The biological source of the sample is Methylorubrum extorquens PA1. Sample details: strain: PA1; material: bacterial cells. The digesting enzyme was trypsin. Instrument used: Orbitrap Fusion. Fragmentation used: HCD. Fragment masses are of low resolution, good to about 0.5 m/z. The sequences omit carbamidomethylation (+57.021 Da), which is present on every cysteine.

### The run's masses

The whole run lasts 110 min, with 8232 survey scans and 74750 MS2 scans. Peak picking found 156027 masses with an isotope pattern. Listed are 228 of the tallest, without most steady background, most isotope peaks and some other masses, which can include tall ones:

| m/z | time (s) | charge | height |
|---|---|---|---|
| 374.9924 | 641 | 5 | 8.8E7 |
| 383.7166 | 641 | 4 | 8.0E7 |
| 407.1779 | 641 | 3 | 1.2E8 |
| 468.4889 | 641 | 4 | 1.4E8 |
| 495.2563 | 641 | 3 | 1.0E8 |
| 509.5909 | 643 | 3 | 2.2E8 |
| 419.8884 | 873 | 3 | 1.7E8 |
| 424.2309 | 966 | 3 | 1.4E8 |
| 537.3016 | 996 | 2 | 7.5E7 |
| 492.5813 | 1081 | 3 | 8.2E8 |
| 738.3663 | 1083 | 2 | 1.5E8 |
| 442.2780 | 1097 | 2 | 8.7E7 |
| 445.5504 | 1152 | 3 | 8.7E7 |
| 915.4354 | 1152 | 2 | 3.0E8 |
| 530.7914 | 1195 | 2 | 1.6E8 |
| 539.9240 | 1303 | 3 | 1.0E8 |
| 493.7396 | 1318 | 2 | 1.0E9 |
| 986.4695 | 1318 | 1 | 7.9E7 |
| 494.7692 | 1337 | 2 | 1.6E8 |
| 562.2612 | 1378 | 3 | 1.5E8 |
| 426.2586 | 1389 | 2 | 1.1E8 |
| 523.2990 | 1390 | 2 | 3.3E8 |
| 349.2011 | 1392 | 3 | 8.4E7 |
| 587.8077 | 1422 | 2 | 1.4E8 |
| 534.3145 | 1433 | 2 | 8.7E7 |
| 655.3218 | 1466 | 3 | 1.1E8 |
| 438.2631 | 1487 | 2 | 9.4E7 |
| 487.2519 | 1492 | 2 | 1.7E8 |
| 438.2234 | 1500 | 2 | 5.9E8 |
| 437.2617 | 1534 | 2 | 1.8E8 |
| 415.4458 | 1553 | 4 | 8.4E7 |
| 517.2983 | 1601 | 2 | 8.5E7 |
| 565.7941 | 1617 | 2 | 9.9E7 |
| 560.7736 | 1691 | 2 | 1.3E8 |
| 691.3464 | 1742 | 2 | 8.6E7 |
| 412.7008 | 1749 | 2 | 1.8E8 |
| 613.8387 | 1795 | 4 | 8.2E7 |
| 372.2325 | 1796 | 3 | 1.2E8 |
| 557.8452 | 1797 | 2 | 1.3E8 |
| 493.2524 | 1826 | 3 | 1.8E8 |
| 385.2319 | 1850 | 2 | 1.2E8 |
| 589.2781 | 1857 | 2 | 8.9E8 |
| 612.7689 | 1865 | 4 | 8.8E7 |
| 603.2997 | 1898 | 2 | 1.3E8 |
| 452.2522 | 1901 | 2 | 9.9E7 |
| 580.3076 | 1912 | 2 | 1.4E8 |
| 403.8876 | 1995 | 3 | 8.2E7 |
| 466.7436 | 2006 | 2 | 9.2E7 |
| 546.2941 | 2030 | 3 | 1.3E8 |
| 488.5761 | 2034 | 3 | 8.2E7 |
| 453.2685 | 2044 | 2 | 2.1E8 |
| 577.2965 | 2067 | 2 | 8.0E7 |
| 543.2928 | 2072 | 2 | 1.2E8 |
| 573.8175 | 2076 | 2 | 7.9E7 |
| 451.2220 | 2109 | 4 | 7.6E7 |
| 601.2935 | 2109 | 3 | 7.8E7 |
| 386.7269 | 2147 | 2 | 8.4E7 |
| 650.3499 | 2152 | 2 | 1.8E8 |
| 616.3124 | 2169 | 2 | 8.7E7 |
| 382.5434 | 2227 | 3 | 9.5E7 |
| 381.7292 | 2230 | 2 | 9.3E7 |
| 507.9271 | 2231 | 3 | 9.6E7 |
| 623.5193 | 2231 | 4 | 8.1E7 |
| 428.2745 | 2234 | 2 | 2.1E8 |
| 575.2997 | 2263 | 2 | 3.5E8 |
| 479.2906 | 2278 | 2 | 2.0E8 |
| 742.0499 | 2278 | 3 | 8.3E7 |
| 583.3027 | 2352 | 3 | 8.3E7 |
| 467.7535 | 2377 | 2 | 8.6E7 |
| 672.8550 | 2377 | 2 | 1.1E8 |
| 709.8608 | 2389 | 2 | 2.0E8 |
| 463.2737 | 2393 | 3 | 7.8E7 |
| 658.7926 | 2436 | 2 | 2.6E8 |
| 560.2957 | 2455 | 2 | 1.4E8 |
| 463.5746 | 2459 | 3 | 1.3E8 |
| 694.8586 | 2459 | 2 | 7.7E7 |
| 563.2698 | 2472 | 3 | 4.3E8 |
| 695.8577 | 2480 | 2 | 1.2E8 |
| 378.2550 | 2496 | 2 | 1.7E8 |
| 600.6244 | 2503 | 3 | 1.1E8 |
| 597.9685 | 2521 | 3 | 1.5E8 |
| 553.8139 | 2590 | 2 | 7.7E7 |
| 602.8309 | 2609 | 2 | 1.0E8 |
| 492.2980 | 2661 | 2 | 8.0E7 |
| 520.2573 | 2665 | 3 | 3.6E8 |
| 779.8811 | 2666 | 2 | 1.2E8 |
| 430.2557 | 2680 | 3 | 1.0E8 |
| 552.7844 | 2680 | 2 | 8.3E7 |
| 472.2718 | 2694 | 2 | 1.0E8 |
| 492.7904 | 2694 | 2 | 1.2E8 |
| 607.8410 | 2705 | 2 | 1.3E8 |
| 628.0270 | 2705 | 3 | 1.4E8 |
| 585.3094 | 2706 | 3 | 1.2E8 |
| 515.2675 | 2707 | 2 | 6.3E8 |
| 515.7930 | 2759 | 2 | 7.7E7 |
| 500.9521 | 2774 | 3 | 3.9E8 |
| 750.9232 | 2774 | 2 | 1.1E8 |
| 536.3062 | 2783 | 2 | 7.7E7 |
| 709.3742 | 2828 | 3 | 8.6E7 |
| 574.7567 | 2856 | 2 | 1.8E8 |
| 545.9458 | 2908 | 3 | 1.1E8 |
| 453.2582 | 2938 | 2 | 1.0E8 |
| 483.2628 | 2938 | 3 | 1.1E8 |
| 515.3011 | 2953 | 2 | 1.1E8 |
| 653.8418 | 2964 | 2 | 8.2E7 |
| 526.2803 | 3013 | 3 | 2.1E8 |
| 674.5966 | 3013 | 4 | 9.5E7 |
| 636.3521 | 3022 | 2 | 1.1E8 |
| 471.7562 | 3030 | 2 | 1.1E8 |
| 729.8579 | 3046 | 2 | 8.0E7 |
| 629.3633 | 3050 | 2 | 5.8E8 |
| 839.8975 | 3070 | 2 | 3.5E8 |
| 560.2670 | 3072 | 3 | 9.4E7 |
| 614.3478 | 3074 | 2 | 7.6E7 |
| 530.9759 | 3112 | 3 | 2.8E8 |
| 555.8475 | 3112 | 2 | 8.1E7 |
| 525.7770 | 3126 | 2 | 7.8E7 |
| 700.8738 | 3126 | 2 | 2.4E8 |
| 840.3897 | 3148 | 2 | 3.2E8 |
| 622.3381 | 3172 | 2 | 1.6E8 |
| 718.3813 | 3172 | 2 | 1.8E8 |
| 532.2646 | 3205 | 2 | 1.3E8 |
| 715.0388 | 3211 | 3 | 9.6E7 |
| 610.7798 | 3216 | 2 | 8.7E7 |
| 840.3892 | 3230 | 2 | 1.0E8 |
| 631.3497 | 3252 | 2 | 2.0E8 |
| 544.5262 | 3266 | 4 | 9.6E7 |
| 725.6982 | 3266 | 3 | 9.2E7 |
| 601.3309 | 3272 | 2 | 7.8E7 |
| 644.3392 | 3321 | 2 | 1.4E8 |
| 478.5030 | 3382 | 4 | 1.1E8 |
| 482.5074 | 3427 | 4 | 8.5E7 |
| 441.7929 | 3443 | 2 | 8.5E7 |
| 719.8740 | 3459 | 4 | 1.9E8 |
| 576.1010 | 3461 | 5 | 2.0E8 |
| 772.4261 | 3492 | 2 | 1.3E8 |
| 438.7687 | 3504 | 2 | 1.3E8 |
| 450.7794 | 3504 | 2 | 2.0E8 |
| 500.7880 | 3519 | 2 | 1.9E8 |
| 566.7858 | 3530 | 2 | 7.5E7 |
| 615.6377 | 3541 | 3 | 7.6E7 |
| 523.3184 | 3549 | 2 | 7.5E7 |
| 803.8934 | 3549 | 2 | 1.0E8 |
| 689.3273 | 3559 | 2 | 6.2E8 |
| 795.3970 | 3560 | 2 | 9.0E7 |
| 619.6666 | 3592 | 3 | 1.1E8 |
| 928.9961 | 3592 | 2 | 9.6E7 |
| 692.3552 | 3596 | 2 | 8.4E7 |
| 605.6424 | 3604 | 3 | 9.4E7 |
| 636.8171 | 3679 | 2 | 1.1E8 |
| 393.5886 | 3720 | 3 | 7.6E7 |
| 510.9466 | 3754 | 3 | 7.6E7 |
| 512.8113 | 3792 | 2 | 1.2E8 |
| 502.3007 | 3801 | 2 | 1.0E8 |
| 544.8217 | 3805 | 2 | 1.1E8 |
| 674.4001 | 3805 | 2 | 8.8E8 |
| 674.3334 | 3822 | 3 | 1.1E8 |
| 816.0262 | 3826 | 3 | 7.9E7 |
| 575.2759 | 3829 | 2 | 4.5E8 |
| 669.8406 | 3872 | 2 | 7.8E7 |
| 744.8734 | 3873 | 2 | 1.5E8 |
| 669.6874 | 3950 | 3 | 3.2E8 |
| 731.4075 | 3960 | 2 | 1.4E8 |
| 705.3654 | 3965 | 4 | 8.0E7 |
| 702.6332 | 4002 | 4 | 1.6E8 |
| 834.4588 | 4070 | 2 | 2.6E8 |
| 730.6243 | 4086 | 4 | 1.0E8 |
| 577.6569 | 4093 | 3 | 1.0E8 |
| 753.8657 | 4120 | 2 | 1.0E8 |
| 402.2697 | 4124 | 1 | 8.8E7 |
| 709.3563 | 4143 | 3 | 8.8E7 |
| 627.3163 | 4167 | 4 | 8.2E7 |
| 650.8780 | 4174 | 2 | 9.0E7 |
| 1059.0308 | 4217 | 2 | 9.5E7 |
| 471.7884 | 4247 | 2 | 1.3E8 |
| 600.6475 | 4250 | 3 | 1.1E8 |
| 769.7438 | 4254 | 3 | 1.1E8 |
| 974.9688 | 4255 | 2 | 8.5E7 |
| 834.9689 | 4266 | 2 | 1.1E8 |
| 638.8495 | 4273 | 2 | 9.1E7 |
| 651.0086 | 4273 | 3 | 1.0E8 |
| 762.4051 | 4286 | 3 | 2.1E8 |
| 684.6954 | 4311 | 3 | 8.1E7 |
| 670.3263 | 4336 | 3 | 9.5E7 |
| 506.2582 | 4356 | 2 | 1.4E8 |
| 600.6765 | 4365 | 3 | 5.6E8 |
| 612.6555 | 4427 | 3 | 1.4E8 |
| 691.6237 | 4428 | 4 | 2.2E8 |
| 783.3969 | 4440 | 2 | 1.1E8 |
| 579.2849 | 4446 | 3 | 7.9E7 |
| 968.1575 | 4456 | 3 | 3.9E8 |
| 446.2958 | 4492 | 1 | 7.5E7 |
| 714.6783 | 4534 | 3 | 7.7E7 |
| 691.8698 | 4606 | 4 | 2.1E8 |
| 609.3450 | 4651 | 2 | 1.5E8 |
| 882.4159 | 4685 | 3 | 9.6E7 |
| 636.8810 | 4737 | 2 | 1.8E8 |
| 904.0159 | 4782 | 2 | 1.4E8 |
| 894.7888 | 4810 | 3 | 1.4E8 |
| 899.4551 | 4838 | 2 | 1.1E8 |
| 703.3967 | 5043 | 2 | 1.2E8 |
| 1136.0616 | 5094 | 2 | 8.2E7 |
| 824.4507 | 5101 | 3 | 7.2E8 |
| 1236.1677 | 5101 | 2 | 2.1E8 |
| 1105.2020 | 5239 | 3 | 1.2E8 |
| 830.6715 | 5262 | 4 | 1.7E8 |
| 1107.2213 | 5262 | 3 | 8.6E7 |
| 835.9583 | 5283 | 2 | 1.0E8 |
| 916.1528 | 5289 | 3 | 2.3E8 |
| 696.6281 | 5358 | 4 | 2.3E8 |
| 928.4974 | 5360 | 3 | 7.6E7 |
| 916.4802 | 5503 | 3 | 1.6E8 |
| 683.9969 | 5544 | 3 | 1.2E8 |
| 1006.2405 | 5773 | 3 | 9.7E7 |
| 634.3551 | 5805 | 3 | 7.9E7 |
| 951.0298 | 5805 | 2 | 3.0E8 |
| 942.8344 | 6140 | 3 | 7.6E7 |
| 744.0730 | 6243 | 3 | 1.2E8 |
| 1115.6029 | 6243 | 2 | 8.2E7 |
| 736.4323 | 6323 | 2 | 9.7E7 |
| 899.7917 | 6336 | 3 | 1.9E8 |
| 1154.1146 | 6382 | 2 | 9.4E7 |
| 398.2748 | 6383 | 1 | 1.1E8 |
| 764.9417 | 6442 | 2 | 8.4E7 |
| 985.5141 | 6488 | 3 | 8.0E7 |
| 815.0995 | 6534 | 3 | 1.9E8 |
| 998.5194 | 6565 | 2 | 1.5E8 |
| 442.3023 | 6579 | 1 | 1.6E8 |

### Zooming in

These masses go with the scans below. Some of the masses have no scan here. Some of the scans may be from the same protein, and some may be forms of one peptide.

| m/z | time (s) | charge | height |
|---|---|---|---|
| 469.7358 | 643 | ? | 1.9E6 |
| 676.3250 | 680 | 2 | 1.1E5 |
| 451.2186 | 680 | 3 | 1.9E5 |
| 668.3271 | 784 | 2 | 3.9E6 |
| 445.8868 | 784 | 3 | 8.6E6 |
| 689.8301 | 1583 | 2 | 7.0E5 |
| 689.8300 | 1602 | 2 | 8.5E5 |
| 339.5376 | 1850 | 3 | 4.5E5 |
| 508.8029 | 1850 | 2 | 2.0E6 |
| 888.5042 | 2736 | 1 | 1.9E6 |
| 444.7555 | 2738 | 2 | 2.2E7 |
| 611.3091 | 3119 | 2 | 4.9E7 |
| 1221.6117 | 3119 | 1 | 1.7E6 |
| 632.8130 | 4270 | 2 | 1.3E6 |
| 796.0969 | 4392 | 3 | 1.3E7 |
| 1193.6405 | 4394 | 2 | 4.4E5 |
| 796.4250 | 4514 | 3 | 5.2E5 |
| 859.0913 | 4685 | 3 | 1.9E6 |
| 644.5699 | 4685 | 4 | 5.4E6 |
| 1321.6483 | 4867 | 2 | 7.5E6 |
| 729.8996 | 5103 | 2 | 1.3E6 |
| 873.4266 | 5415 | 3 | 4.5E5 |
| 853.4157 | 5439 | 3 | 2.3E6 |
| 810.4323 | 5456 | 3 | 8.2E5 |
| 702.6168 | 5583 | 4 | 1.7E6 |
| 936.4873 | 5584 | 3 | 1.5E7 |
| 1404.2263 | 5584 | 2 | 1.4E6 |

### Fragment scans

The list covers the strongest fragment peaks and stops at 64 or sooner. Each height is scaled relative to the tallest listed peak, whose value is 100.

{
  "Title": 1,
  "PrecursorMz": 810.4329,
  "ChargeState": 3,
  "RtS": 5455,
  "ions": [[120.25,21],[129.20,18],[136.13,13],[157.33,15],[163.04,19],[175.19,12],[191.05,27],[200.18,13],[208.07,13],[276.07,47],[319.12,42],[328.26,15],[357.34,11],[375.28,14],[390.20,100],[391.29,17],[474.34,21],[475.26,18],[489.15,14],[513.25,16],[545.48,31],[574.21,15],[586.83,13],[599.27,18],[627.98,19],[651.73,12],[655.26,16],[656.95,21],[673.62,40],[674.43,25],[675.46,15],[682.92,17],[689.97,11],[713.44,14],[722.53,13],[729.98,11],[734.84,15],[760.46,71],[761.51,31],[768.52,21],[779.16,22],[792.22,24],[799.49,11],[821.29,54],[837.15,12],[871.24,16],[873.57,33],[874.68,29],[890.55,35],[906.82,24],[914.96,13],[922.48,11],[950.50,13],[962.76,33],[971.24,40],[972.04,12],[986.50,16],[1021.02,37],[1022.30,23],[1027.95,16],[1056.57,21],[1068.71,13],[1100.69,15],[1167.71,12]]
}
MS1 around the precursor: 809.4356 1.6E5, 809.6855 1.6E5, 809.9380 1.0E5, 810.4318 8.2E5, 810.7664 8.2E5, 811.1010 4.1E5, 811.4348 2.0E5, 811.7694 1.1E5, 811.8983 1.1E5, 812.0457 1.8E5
Interpreted peaks: {"y1": 175.19, "y2": 276.07, "y3": 375.28, "y4": 474.34, "y5": 545.48, "y6": 673.62, "y7": 760.46, "y8": 873.57, "y10": 1100.69, "y15++": 821.29, "y18++": 971.24, "y19++": 1021.02, "y20++": 1056.57, "b1": 191.05, "b2": 319.12, "b3": 390.20, "b4": 489.15, "b13++": 722.53, "b14++": 779.16, "b19++": 1027.95, "y3-H2O": 357.34, "b13-H2O++": 713.44, "b20-H2O++": 1068.71, "a1": 163.04, "y9 or a9": 986.50, "imm F": 120.25, "b3 13C": 391.29, "y7 13C": 761.51}
Hits:
1. [Carbamyl]-FQAVNADPKSEVNLLSQAVVTR (confidence 90%)

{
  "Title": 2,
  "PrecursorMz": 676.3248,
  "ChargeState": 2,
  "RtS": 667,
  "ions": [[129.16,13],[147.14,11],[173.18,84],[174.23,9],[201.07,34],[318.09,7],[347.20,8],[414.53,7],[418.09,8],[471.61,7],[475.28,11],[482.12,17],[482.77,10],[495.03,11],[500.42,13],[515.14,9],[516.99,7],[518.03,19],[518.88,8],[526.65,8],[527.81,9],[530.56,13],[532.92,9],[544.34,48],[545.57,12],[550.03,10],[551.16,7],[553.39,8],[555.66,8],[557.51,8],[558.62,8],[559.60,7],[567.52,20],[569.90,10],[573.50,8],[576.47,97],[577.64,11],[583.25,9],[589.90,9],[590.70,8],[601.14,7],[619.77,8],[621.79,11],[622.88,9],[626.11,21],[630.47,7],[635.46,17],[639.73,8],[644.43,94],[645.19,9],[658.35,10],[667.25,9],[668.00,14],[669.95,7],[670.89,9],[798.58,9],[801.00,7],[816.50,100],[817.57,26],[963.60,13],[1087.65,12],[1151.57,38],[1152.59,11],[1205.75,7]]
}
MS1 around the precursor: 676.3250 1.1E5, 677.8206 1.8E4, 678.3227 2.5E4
Interpreted peaks: {"y1": 147.14, "y3": 347.20, "y4": 475.28, "y7": 816.50, "y8": 963.60, "y9++": 532.92, "y10": 1151.57, "y10++": 576.47, "y11++": 626.11, "b2": 201.07, "b11": 1205.75, "y1-H2O": 129.16, "a2": 173.18, "p-H2O++": 667.25, "y7 13C": 817.57, "y10 13C": 1152.59}
Hits:
1. TVSTM[Oxidation]PEDKAEK (confidence 99%)

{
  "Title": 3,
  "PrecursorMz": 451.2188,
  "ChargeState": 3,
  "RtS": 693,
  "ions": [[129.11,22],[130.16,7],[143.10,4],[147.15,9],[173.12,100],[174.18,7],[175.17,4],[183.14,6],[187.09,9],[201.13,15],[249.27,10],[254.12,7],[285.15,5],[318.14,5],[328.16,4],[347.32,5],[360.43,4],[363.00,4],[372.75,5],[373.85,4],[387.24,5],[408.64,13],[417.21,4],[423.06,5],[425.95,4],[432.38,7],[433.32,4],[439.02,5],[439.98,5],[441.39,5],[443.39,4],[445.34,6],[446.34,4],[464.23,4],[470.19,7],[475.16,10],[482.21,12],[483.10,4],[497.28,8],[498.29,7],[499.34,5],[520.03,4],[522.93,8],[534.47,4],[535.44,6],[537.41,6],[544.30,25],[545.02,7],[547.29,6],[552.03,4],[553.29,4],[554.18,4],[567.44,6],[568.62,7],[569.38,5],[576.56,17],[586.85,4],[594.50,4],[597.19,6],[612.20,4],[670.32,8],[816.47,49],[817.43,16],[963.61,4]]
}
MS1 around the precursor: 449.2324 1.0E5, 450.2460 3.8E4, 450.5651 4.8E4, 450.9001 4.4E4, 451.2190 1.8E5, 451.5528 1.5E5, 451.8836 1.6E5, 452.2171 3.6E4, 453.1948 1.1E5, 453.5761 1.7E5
The same neutral mass as scan 2, in a different charge state and at about the same time. Shared peaks include scan 2's b2, y1, y3, y4, y7, y8 and y10++.
Interpreted peaks: {"y1": 147.15, "y3": 347.32, "y4": 475.16, "y6++": 360.43, "y7": 816.47, "y7++": 408.64, "y8": 963.61, "y8++": 482.21, "y10++": 576.56, "b2": 201.13, "y1-H2O": 129.11, "b2-H2O": 183.14, "a2": 173.12, "y7 13C": 817.43}
Hits:
1. TVSTM[Oxidation]PEDKAEK (confidence 99%)

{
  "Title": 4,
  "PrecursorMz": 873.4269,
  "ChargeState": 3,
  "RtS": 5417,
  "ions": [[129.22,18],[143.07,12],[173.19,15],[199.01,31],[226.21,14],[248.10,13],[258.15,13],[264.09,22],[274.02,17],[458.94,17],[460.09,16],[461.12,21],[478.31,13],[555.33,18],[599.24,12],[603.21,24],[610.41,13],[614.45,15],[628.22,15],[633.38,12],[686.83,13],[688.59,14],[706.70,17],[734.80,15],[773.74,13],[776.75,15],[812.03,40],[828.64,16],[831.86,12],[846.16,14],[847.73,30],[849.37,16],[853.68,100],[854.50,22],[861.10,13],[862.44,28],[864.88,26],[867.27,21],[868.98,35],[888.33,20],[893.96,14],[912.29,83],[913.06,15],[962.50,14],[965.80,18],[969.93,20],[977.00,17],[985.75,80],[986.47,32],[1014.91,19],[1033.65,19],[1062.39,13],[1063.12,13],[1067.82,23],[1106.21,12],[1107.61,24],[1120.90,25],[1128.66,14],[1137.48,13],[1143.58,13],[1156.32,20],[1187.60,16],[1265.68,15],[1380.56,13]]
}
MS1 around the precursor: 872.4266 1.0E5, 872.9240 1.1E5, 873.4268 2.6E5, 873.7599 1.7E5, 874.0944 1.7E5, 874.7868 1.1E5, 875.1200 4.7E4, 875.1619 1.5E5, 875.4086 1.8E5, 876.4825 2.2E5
Interpreted peaks: {"y10": 1265.68, "y10++": 633.38, "y13++": 812.03, "y16++": 985.75, "y18++": 1128.66, "b4": 478.31, "b12++": 734.80, "b2-H2O": 274.02, "b4-NH3": 461.12, "a2": 264.09, "y15++ or b15++": 912.29}
Hits:
1. QYADK[Carbamyl]FSLDELNQLDKIYEDK (confidence 40%)

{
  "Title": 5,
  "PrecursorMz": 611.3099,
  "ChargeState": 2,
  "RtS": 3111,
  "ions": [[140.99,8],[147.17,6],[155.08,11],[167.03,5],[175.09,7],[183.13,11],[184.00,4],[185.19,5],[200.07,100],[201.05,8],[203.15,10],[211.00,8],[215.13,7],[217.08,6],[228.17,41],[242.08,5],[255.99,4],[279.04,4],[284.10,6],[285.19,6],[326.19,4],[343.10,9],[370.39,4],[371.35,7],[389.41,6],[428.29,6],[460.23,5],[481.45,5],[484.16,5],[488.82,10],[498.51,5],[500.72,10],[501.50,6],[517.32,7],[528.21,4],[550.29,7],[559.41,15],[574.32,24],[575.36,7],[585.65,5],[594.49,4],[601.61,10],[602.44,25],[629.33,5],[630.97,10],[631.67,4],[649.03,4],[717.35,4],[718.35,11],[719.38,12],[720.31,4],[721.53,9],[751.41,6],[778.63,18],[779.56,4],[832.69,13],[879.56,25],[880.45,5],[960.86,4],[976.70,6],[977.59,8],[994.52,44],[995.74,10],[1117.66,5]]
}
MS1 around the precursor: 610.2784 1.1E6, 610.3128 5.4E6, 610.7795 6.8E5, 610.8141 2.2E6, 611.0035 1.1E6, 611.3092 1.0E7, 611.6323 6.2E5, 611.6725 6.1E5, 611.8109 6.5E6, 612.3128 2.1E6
Interpreted peaks: {"y1": 147.17, "y3": 389.41, "y4": 460.23, "y5": 517.32, "y6": 574.32, "y7": 721.53, "y8": 778.63, "y9": 879.56, "y10": 994.52, "b2": 228.17, "b3": 343.10, "y3-H2O": 371.35, "y10-H2O++": 488.82, "b2-NH3": 211.00, "b3-NH3": 326.19, "b5-NH3": 484.16, "a2": 200.07, "p-H2O++": 602.44, "y6 13C": 575.36, "y8 13C": 779.56, "y9 13C": 880.45}
Hits:
1. NLDTGFGGALEK (confidence 99%)

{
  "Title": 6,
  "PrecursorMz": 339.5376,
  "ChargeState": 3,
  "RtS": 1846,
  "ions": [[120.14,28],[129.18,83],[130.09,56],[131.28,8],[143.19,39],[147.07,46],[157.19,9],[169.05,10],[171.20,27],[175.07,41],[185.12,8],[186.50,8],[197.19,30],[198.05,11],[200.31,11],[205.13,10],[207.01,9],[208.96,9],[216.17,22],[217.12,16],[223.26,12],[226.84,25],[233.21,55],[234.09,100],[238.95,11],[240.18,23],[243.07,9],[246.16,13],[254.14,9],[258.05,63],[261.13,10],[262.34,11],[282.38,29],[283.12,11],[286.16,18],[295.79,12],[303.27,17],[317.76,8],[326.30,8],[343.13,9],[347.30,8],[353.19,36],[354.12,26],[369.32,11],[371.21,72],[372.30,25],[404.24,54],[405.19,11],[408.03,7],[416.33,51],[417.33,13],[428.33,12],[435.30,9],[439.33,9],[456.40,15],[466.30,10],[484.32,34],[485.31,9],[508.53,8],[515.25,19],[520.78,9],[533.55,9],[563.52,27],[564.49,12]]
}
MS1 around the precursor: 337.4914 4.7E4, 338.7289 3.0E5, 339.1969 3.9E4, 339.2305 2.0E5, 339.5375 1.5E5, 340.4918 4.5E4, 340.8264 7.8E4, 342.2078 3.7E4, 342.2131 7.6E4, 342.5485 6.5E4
Interpreted peaks: {"y1": 147.07, "y2": 234.09, "y3": 347.30, "y4": 404.24, "b2": 258.05, "b3": 371.21, "b4": 484.32, "b3-H2O": 353.19, "b3 13C": 372.30, "y4 13C": 405.19, "b4 13C": 485.31}
Hits:
1. KELLEGLSK (confidence 99%)

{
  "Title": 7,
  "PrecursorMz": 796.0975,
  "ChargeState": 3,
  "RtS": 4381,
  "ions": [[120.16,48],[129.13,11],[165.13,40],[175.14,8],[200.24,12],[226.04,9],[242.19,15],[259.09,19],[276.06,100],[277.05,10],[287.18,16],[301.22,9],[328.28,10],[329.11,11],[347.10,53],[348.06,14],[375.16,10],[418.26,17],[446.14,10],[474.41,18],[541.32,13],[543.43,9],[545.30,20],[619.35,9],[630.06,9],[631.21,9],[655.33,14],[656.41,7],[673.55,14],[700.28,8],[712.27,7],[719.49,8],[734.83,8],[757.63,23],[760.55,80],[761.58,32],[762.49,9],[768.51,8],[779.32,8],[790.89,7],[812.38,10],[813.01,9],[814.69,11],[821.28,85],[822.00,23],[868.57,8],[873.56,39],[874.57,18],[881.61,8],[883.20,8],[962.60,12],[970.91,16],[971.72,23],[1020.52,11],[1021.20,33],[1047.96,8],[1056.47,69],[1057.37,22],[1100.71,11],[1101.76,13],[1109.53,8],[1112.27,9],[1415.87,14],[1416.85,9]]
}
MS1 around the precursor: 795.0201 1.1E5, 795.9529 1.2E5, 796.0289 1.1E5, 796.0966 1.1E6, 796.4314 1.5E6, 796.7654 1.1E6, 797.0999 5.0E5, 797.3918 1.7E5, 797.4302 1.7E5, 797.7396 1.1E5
Compared with scan 1, the neutral mass is about 43.01 Da lighter. Shared peaks include that scan's y4, y5, y6, y7, y8, y10, y15++ and y18++. Moved by the same mass, divided by the ion's charge: that scan's b3 to 347.10, b4 to 446.14, b14++ to 757.63.
Interpreted peaks: {"y1": 175.14, "y3": 375.16, "y4": 474.41, "y5": 545.30, "y6": 673.55, "y7": 760.55, "y8": 873.56, "y10": 1100.71, "y13": 1415.87, "y15++": 821.28, "y18++": 970.91, "y19++": 1020.52, "b3": 347.10, "b4": 446.14, "b6": 631.21, "b14++": 757.63, "y6-H2O": 655.33, "b3-H2O": 329.11, "a4": 418.26, "b2-NH3 or y2-NH3": 259.09, "y2 or b2": 276.06, "y20++ or b20++": 1056.47, "imm F": 120.16, "y7 13C": 761.58, "y8 13C": 874.57, "y13 13C": 1416.85}
Hits:
1. FQAVNADPKSEVNLLSQAVVTR (confidence 99%)

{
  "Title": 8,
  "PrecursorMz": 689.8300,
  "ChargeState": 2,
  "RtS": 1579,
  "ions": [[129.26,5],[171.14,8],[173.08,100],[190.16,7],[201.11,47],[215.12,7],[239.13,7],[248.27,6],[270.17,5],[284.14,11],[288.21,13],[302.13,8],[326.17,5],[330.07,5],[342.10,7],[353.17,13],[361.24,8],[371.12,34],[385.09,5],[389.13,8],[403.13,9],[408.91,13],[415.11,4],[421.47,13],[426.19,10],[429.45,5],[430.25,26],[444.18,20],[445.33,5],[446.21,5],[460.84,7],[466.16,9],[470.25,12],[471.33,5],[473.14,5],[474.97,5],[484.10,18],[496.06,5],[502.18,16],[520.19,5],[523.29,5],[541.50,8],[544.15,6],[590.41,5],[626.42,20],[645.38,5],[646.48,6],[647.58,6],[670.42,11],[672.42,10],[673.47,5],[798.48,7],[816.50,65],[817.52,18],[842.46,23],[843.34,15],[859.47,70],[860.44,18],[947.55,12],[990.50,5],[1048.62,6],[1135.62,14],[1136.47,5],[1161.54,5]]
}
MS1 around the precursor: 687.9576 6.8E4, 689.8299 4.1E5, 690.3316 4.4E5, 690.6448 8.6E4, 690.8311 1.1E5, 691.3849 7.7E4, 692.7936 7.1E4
Interpreted peaks: no assignments
Hits: no confident match

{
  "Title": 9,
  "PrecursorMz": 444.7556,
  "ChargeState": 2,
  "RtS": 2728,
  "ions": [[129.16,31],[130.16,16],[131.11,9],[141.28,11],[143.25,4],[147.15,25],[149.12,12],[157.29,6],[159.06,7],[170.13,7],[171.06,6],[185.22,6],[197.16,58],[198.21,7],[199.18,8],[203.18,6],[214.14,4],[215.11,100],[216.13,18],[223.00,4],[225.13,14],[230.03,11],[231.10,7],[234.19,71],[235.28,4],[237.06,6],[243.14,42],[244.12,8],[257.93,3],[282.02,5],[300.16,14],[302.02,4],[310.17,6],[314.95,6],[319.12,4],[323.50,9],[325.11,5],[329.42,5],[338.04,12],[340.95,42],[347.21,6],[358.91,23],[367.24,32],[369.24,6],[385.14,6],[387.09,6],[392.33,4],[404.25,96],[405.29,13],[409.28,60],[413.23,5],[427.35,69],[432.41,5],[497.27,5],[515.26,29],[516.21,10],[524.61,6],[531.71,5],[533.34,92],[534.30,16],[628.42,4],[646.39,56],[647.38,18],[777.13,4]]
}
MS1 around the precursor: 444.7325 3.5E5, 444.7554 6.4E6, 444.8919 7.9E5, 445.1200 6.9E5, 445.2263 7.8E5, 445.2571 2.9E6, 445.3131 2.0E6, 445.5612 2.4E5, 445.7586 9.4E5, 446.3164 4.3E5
Relative to scan 6, the neutral mass is about 128.09 Da lighter. The peaks in common include that scan's y1, y2, y3 and y4. Moved by the same mass: that scan's b3 to 243.14 (b2 here).
Interpreted peaks: {"y1": 147.15, "y2": 234.19, "y3": 347.21, "y4": 404.25, "y5": 533.34, "y6": 646.39, "b2": 243.14, "y1-H2O": 129.16, "y5-H2O": 515.26, "y6-H2O": 628.42, "b2-H2O": 225.13, "a2": 215.11, "y4 13C": 405.29, "y5-H2O 13C": 516.21, "y5 13C": 534.30, "y6 13C": 647.38}
Hits:
1. ELLEGLSK (confidence 99%)

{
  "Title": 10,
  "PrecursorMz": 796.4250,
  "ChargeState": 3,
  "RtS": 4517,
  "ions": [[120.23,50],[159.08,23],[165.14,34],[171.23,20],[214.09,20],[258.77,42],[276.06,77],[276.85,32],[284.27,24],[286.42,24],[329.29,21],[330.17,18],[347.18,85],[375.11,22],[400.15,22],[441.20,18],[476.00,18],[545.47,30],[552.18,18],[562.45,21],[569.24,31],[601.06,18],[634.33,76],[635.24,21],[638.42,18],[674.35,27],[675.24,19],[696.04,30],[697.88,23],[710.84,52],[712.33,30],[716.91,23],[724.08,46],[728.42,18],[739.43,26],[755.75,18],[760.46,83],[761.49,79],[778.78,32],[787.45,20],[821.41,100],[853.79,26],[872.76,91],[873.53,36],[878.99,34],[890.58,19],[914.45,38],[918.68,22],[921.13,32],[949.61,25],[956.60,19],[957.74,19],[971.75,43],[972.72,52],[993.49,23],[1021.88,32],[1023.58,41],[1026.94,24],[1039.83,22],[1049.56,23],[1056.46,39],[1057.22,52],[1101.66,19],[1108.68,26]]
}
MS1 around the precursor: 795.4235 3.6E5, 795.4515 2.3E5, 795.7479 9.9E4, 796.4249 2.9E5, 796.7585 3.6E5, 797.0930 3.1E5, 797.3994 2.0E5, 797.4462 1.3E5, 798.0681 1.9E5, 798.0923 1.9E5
Relative to scan 7, this peptide measures about 0.98 Da heavier. Recurring here: scan 7's b3, y3, y5, y7 and y15++.
Interpreted peaks: {"y3": 375.11, "y5": 545.47, "y7": 760.46, "y10": 1101.66, "y11++": 601.06, "y15++": 821.41, "y16++": 878.99, "y17++": 914.45, "y18++": 971.75, "b3": 347.18, "b18++": 957.74, "b7-H2O": 728.42, "y2 or b2": 276.06, "y20++ or b20++": 1056.46, "imm F": 120.23}
Hits:
1. FQAVNADPKSEVN[Deamidated]LLSQAVVTR (confidence 90%)
2. FQAVNADPKSEVNLLSQ[Deamidated]AVVTR (confidence 10%)
Positional isomers that this scan does not fully resolve.

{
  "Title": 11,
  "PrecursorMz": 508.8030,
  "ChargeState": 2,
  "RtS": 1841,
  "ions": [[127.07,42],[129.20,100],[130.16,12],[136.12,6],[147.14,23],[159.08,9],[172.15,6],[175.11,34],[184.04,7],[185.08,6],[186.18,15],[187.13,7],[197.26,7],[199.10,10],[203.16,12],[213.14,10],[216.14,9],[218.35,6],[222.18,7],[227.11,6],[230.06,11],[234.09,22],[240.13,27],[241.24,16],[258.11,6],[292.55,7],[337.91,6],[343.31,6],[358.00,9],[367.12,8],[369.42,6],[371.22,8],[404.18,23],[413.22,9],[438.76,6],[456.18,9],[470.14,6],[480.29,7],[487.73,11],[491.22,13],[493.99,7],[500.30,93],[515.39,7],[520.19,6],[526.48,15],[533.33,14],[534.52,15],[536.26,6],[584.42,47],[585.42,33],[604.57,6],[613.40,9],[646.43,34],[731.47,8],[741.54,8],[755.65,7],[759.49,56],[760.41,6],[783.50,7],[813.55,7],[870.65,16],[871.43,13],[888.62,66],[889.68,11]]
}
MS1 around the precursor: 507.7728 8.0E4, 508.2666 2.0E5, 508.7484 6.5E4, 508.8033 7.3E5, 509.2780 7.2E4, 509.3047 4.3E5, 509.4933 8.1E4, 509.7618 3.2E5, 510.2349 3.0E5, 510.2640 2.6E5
Same neutral mass as scan 6, in a different charge state and at about the same time. Recurring here: scan 6's b2, b3, y1, y2 and y4.
Interpreted peaks: {"y1": 147.14, "y2": 234.09, "y4": 404.18, "y5": 533.33, "y6": 646.43, "y7": 759.49, "y8": 888.62, "b2": 258.11, "b3": 371.22, "b5": 613.40, "b7": 783.50, "b8": 870.65, "y1-H2O": 129.20, "y2-H2O": 216.14, "y5-H2O": 515.39, "y7-H2O": 741.54, "b2-H2O": 240.13, "a2": 230.06, "a3": 343.31, "y7 13C": 760.41, "y8 13C": 889.68}
Hits:
1. KELLEGLSK (confidence 99%)

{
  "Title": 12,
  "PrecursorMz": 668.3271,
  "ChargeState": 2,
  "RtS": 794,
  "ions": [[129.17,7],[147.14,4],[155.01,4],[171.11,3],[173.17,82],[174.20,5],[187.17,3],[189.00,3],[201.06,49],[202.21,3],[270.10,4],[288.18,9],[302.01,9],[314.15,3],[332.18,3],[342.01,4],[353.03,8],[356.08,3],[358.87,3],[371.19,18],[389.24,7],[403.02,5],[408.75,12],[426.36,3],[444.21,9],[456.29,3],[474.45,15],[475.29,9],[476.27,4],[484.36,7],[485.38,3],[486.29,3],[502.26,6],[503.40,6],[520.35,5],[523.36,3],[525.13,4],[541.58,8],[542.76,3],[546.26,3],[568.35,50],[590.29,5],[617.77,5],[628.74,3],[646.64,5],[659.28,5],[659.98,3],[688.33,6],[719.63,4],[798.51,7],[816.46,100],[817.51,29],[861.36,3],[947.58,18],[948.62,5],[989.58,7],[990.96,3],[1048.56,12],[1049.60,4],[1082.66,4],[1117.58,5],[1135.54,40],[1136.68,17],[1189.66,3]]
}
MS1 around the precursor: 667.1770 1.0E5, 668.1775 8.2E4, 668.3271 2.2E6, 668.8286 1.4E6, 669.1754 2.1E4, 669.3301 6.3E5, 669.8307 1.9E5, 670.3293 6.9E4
Against scan 3, this peptide measures about 15.99 Da lighter. The peaks in common include scan 3's b2, y1, y4, y7 and y7++. Moved by the same mass, divided by the ion's charge: that scan's y8 to 947.58, y8++ to 474.45, y10++ to 568.35.
Interpreted peaks: {"y1": 147.14, "y4": 475.29, "y5": 590.29, "y7": 816.46, "y7++": 408.75, "y8": 947.58, "y8++": 474.45, "y9": 1048.56, "y10": 1135.54, "y10++": 568.35, "b2": 201.06, "b3": 288.18, "b4": 389.24, "b5": 520.35, "b8": 861.36, "b9": 989.58, "b11": 1189.66, "y1-H2O": 129.17, "y7-H2O": 798.51, "y10-H2O": 1117.58, "b3-H2O": 270.10, "b4-H2O": 371.19, "b5-H2O": 502.26, "a2": 173.17, "y4 13C": 476.27, "y7 13C": 817.51, "y8 13C": 948.62, "y9 13C": 1049.60, "y10 13C": 1136.68}
Hits:
1. TVSTMPEDKAEK (confidence 99%)

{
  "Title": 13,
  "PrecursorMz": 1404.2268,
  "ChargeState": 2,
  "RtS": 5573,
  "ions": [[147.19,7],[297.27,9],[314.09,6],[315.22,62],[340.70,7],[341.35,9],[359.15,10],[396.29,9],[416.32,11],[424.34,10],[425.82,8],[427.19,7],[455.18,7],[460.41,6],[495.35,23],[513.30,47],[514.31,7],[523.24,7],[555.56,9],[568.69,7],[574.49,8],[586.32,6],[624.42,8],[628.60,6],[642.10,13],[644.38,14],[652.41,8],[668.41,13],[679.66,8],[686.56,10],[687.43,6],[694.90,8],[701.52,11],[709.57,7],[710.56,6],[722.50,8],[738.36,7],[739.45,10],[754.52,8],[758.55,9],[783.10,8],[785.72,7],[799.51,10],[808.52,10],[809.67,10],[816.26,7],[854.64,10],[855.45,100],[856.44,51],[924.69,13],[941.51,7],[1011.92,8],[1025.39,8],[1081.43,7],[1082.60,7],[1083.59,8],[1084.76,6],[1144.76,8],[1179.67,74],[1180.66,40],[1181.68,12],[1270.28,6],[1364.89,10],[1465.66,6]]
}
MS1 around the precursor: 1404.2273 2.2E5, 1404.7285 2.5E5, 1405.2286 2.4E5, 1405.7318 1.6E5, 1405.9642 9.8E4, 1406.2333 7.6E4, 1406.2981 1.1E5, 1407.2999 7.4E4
Interpreted peaks: {"y1": 147.19, "y3": 315.22, "y4": 416.32, "y5": 513.30, "y6": 644.38, "y7": 701.52, "y8": 758.55, "y9": 855.45, "y13": 1179.67, "y16": 1364.89, "y17": 1465.66, "b3": 341.35, "b6": 686.56, "b7": 799.51, "b9": 941.51, "y3-H2O": 297.27, "y5-H2O": 495.35, "b4-NH3": 455.18, "b6-H2O": 668.41, "b9-NH3": 924.69, "y5 13C": 514.31, "y9 13C": 856.44, "y13 13C": 1180.66}
Hits:
1. LLNMLTLAAASDQTGGAPGGLPGGMPTPAK (confidence 99%)

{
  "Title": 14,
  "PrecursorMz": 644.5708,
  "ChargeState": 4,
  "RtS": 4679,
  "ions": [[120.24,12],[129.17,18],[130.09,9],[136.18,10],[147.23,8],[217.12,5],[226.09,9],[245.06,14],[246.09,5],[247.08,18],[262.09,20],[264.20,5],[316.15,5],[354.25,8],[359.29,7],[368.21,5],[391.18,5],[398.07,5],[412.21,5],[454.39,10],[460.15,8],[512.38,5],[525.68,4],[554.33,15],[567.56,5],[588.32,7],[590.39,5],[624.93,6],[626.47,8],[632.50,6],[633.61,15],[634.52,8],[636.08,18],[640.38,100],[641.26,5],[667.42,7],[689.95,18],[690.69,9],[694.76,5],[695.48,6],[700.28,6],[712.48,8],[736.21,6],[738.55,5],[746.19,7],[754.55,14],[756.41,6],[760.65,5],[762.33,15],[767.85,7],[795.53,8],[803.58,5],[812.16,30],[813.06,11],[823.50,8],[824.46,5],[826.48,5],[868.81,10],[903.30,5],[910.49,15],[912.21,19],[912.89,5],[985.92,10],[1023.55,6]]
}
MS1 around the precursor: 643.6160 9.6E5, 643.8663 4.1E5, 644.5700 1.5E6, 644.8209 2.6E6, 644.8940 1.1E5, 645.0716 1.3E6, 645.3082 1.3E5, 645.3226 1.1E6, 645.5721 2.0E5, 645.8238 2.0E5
Interpreted peaks: {"y1": 147.23, "y2": 262.09, "y3": 391.18, "y4": 554.33, "y5": 667.42, "y6": 795.53, "y7": 910.49, "y8": 1023.55, "y8++": 512.38, "y10++": 633.61, "y11++": 689.95, "y12++": 754.55, "y13++": 812.16, "y14++": 868.81, "y15++": 912.21, "y16++": 985.92, "y19+++": 762.33, "y1-H2O": 129.17, "y2-NH3": 245.06, "b5-H2O": 588.32, "b7-NH3": 823.50, "a2": 264.20, "p-H2O++++": 640.38, "imm F": 120.24, "imm Y": 136.18, "b7-NH3 13C": 824.46}
Hits:
1. QYADKFSLDELNQLDKIYEDK (confidence 99%)

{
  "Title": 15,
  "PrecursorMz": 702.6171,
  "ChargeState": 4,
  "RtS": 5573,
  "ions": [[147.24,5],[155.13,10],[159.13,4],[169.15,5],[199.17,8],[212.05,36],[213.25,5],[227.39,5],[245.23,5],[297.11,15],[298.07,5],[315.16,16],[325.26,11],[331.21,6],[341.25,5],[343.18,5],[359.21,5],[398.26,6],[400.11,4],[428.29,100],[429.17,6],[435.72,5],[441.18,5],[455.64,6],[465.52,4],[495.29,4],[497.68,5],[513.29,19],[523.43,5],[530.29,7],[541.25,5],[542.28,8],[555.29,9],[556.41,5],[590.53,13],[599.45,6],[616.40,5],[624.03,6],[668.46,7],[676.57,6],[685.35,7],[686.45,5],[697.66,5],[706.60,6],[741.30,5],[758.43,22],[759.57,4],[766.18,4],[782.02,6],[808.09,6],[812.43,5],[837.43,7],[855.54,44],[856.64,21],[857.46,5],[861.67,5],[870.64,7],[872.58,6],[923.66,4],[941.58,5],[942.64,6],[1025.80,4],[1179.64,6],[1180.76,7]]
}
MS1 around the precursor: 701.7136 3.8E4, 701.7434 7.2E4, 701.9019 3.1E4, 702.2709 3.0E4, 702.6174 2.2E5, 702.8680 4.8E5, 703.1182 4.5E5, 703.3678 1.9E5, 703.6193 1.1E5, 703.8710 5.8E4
Same neutral mass as scan 13, in a different charge state and at about the same time. The peaks in common include scan 13's b3, b9, y1, y3, y5, y8, y9 and y13.
Interpreted peaks: {"y1": 147.24, "y3": 315.16, "y5": 513.29, "y8": 758.43, "y9": 855.54, "y9++": 428.29, "y13": 1179.64, "y13++": 590.53, "b2": 227.39, "b3": 341.25, "b8": 870.64, "b9": 941.58, "y3-H2O": 297.11, "y4-H2O": 398.26, "y5-H2O": 495.29, "y9-H2O": 837.43, "b6-H2O": 668.46, "b9-H2O": 923.66, "a2": 199.17, "y8 13C": 759.57, "y9 13C": 856.64}
Hits:
1. LLNMLTLAAASDQTGGAPGGLPGGMPTPAK (confidence 90%)

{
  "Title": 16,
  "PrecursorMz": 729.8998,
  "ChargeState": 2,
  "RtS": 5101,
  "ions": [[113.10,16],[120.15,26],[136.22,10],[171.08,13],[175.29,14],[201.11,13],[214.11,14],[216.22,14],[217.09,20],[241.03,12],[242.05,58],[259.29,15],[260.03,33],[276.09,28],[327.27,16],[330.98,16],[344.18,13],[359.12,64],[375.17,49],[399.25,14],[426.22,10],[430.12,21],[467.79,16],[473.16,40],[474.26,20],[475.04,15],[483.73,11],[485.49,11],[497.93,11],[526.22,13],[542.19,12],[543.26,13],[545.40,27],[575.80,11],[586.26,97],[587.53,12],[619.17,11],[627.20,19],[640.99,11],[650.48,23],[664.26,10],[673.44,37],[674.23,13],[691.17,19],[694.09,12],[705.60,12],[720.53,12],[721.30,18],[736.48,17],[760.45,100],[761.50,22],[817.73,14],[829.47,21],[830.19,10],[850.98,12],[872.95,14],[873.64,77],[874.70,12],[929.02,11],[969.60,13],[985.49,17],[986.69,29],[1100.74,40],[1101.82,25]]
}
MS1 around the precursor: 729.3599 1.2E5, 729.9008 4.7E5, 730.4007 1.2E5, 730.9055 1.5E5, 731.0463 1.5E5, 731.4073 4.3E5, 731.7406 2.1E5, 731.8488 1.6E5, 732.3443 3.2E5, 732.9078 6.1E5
Against scan 1, the neutral mass is about 970.49 Da lighter. Shared peaks include that scan's y1, y2, y3, y5, y6, y7, y8 and y10.
Interpreted peaks: {"y1": 175.29, "y2": 276.09, "y3": 375.17, "y5": 545.40, "y6": 673.44, "y7": 760.45, "y8": 873.64, "y9": 986.69, "y10": 1100.74, "b2": 260.03, "b3": 359.12, "b4": 473.16, "b5": 586.26, "b9": 985.49, "y9-NH3": 969.60, "b2-H2O": 242.05, "y7 13C": 761.50, "y8 13C": 874.70, "y10 13C": 1101.82}
Hits:
1. [Carbamyl]-SEVNLLSQAVVTR (confidence 90%)

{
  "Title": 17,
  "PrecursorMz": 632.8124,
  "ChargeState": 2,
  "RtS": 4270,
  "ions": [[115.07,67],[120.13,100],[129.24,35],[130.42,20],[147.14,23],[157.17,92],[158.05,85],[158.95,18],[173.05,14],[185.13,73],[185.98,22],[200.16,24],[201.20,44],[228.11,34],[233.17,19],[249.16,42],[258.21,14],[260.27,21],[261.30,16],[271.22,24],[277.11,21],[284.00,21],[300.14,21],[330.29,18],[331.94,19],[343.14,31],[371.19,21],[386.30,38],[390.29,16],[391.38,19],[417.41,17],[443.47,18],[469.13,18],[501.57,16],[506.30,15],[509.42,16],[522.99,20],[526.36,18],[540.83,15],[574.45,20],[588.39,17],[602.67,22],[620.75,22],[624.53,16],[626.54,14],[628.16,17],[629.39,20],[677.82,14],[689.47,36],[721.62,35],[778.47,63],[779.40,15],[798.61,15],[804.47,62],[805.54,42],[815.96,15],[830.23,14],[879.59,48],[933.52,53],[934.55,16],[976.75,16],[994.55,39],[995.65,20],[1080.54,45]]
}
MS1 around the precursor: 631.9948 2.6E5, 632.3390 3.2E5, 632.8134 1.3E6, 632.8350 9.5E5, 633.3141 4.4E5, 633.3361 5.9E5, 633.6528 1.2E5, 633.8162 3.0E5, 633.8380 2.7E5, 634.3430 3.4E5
Against scan 5, the neutral mass is about 43.01 Da heavier. The peaks in common include that scan's y1, y6, y7, y8, y9 and y10. Shifted by that mass: scan 5's b2 to 271.22, b3 to 386.30.
Interpreted peaks: {"y1": 147.14, "y6": 574.45, "y7": 721.62, "y8": 778.47, "y9": 879.59, "y10": 994.55, "b2": 271.22, "b3": 386.30, "y1-H2O": 129.24, "y2-H2O": 258.21, "b4-H2O": 469.13, "b5-H2O": 526.36, "imm F": 120.13, "y8 13C": 779.40, "y10 13C": 995.65}
Hits:
1. [Carbamyl]-NLDTGFGGALEK (confidence 90%)

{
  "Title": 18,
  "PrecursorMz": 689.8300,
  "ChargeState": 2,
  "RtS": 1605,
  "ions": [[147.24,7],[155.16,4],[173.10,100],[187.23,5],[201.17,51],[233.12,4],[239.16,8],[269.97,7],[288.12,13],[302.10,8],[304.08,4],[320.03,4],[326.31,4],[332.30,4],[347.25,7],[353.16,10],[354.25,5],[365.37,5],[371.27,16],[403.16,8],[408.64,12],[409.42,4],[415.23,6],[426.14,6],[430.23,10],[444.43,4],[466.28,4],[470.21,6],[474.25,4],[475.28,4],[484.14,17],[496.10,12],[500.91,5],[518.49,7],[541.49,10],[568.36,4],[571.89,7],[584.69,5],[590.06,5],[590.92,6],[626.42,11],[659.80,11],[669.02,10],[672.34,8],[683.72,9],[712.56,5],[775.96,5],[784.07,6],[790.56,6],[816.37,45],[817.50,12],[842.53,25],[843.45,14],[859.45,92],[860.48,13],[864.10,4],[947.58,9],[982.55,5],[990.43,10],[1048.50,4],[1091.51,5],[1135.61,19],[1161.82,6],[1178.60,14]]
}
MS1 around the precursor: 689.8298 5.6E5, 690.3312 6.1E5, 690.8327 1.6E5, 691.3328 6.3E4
Against scan 12, the neutral mass is about 43.01 Da heavier. The peaks in common include that scan's b2, b3 and y1. Moved by the same mass, divided by the ion's charge: that scan's y7 to 859.45, y7++ to 430.23, y8 to 990.43, y8++ to 496.10, y9 to 1091.51.
Interpreted peaks: {"y1": 147.24, "y3": 347.25, "y7": 859.45, "y7++": 430.23, "y8": 990.43, "y8++": 496.10, "y9": 1091.51, "y10": 1178.60, "b2": 201.17, "b3": 288.12, "b4-H2O": 371.27, "a2": 173.10, "y7 13C": 860.48}
Hits:
1. TVSTMPEDK[Carbamyl]AEK (confidence 80%)
2. TVSTMPEDKAEK[Carbamyl] (confidence 5%)
Positional isomers that this scan does not fully resolve.

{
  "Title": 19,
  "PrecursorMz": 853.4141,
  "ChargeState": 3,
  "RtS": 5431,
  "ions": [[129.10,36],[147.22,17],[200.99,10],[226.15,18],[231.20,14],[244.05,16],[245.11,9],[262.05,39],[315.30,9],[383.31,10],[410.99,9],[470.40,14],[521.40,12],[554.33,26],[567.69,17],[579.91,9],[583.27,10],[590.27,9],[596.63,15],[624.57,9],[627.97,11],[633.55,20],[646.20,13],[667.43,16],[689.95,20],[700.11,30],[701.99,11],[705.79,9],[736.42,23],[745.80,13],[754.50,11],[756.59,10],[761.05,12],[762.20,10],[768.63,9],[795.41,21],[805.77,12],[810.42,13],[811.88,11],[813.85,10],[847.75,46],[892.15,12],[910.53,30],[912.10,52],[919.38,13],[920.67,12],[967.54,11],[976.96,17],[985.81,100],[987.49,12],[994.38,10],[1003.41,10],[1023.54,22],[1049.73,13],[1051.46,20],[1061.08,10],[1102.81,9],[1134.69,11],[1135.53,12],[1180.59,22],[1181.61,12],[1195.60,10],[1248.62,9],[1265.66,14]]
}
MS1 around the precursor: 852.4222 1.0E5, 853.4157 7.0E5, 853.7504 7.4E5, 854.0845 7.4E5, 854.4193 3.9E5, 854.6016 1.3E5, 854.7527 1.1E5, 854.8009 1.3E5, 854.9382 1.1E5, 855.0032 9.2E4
Against scan 14, the neutral mass is about 17.03 Da lighter. The peaks in common include scan 14's y5, y7, y10++, y11++, y12++, y13++, y15++ and y16++.
Interpreted peaks: {"y1": 147.22, "y2": 262.05, "y4": 554.33, "y5": 667.43, "y7": 910.53, "y10": 1265.66, "y10++": 633.55, "y11++": 689.95, "y12++": 754.50, "y13++": 811.88, "y15++": 912.10, "y16++": 985.81, "y17++": 1049.73, "b6": 736.42, "b9": 1051.46, "b10": 1180.59, "b13++": 768.63, "b17++": 1003.41, "y1-H2O": 129.10, "y10-H2O++": 624.57, "y6 or a7": 795.41, "y8 or a9": 1023.54, "p-H2O+++": 847.75, "b10 13C": 1181.61}
Hits:
1. [Gln->pyro-Glu]-QYADKFSLDELNQLDKIYEDK (confidence 99%)

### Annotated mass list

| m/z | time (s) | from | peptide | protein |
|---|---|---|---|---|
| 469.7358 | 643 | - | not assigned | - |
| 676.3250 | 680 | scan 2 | TVSTM[Oxidation]PEDKAEK | DUF2059 domain-containing protein (A0A1S1NYZ1) |
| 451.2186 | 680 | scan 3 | TVSTM[Oxidation]PEDKAEK | DUF2059 domain-containing protein (A0A1S1NYZ1) |
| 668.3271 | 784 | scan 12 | TVSTMPEDKAEK | DUF2059 domain-containing protein (A0A1S1NYZ1) |
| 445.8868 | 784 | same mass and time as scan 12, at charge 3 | TVSTMPEDKAEK | DUF2059 domain-containing protein (A0A1S1NYZ1) |
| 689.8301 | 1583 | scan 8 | not assigned | - |
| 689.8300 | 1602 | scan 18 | TVSTMPEDK[Carbamyl]AEK (site uncertain) | DUF2059 domain-containing protein (A0A1S1NYZ1) |
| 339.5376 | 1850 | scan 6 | KELLEGLSK | DUF2059 domain-containing protein (A0A1S1NYZ1) |
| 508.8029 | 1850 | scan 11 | KELLEGLSK | DUF2059 domain-containing protein (A0A1S1NYZ1) |
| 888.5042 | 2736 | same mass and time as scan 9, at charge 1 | ELLEGLSK | DUF2059 domain-containing protein (A0A1S1NYZ1) |
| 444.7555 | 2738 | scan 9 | ELLEGLSK | DUF2059 domain-containing protein (A0A1S1NYZ1) |
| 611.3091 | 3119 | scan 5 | NLDTGFGGALEK | DUF2059 domain-containing protein (A0A1S1NYZ1) |
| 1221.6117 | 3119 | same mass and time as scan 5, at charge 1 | NLDTGFGGALEK | DUF2059 domain-containing protein (A0A1S1NYZ1) |
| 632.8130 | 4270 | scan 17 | [Carbamyl]-NLDTGFGGALEK | DUF2059 domain-containing protein (A0A1S1NYZ1) |
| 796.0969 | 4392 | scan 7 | FQAVNADPKSEVNLLSQAVVTR | DUF2059 domain-containing protein (A0A1S1NYZ1) |
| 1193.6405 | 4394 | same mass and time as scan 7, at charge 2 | FQAVNADPKSEVNLLSQAVVTR | DUF2059 domain-containing protein (A0A1S1NYZ1) |
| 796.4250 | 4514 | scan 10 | FQAVNADPKSEVN[Deamidated]LLSQAVVTR (site uncertain) | DUF2059 domain-containing protein (A0A1S1NYZ1) |
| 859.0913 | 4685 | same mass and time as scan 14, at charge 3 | QYADKFSLDELNQLDKIYEDK | DUF2059 domain-containing protein (A0A1S1NYZ1) |
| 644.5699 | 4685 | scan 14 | QYADKFSLDELNQLDKIYEDK | DUF2059 domain-containing protein (A0A1S1NYZ1) |
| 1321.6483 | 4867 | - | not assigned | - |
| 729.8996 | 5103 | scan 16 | [Carbamyl]-SEVNLLSQAVVTR | DUF2059 domain-containing protein (A0A1S1NYZ1) |
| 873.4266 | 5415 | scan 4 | QYADK[Carbamyl]FSLDELNQLDKIYEDK (only a guess) | DUF2059 domain-containing protein (A0A1S1NYZ1), if the peptide is right |
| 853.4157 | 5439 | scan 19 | [Gln->pyro-Glu]-QYADKFSLDELNQLDKIYEDK | DUF2059 domain-containing protein (A0A1S1NYZ1) |
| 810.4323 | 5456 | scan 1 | [Carbamyl]-FQAVNADPKSEVNLLSQAVVTR | DUF2059 domain-containing protein (A0A1S1NYZ1) |
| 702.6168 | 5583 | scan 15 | LLNMLTLAAASDQTGGAPGGLPGGMPTPAK | DUF2059 domain-containing protein (A0A1S1NYZ1) |
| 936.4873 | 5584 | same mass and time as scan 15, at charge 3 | LLNMLTLAAASDQTGGAPGGLPGGMPTPAK | DUF2059 domain-containing protein (A0A1S1NYZ1) |
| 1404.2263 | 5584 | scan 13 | LLNMLTLAAASDQTGGAPGGLPGGMPTPAK | DUF2059 domain-containing protein (A0A1S1NYZ1) |

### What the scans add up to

- Scans 1, 2, 3, 5, 6, 7, 9, 10, 11, 12, 13, 14, 15, 16, 17, 18 and 19: 8 peptides of DUF2059 domain-containing protein (BK022_15545, A0A1S1NYZ1, Methylorubrum extorquens). These scans cover residues 43-66, 80-109 and 114-165 of its 165 residues. Scan 4 may belong here too.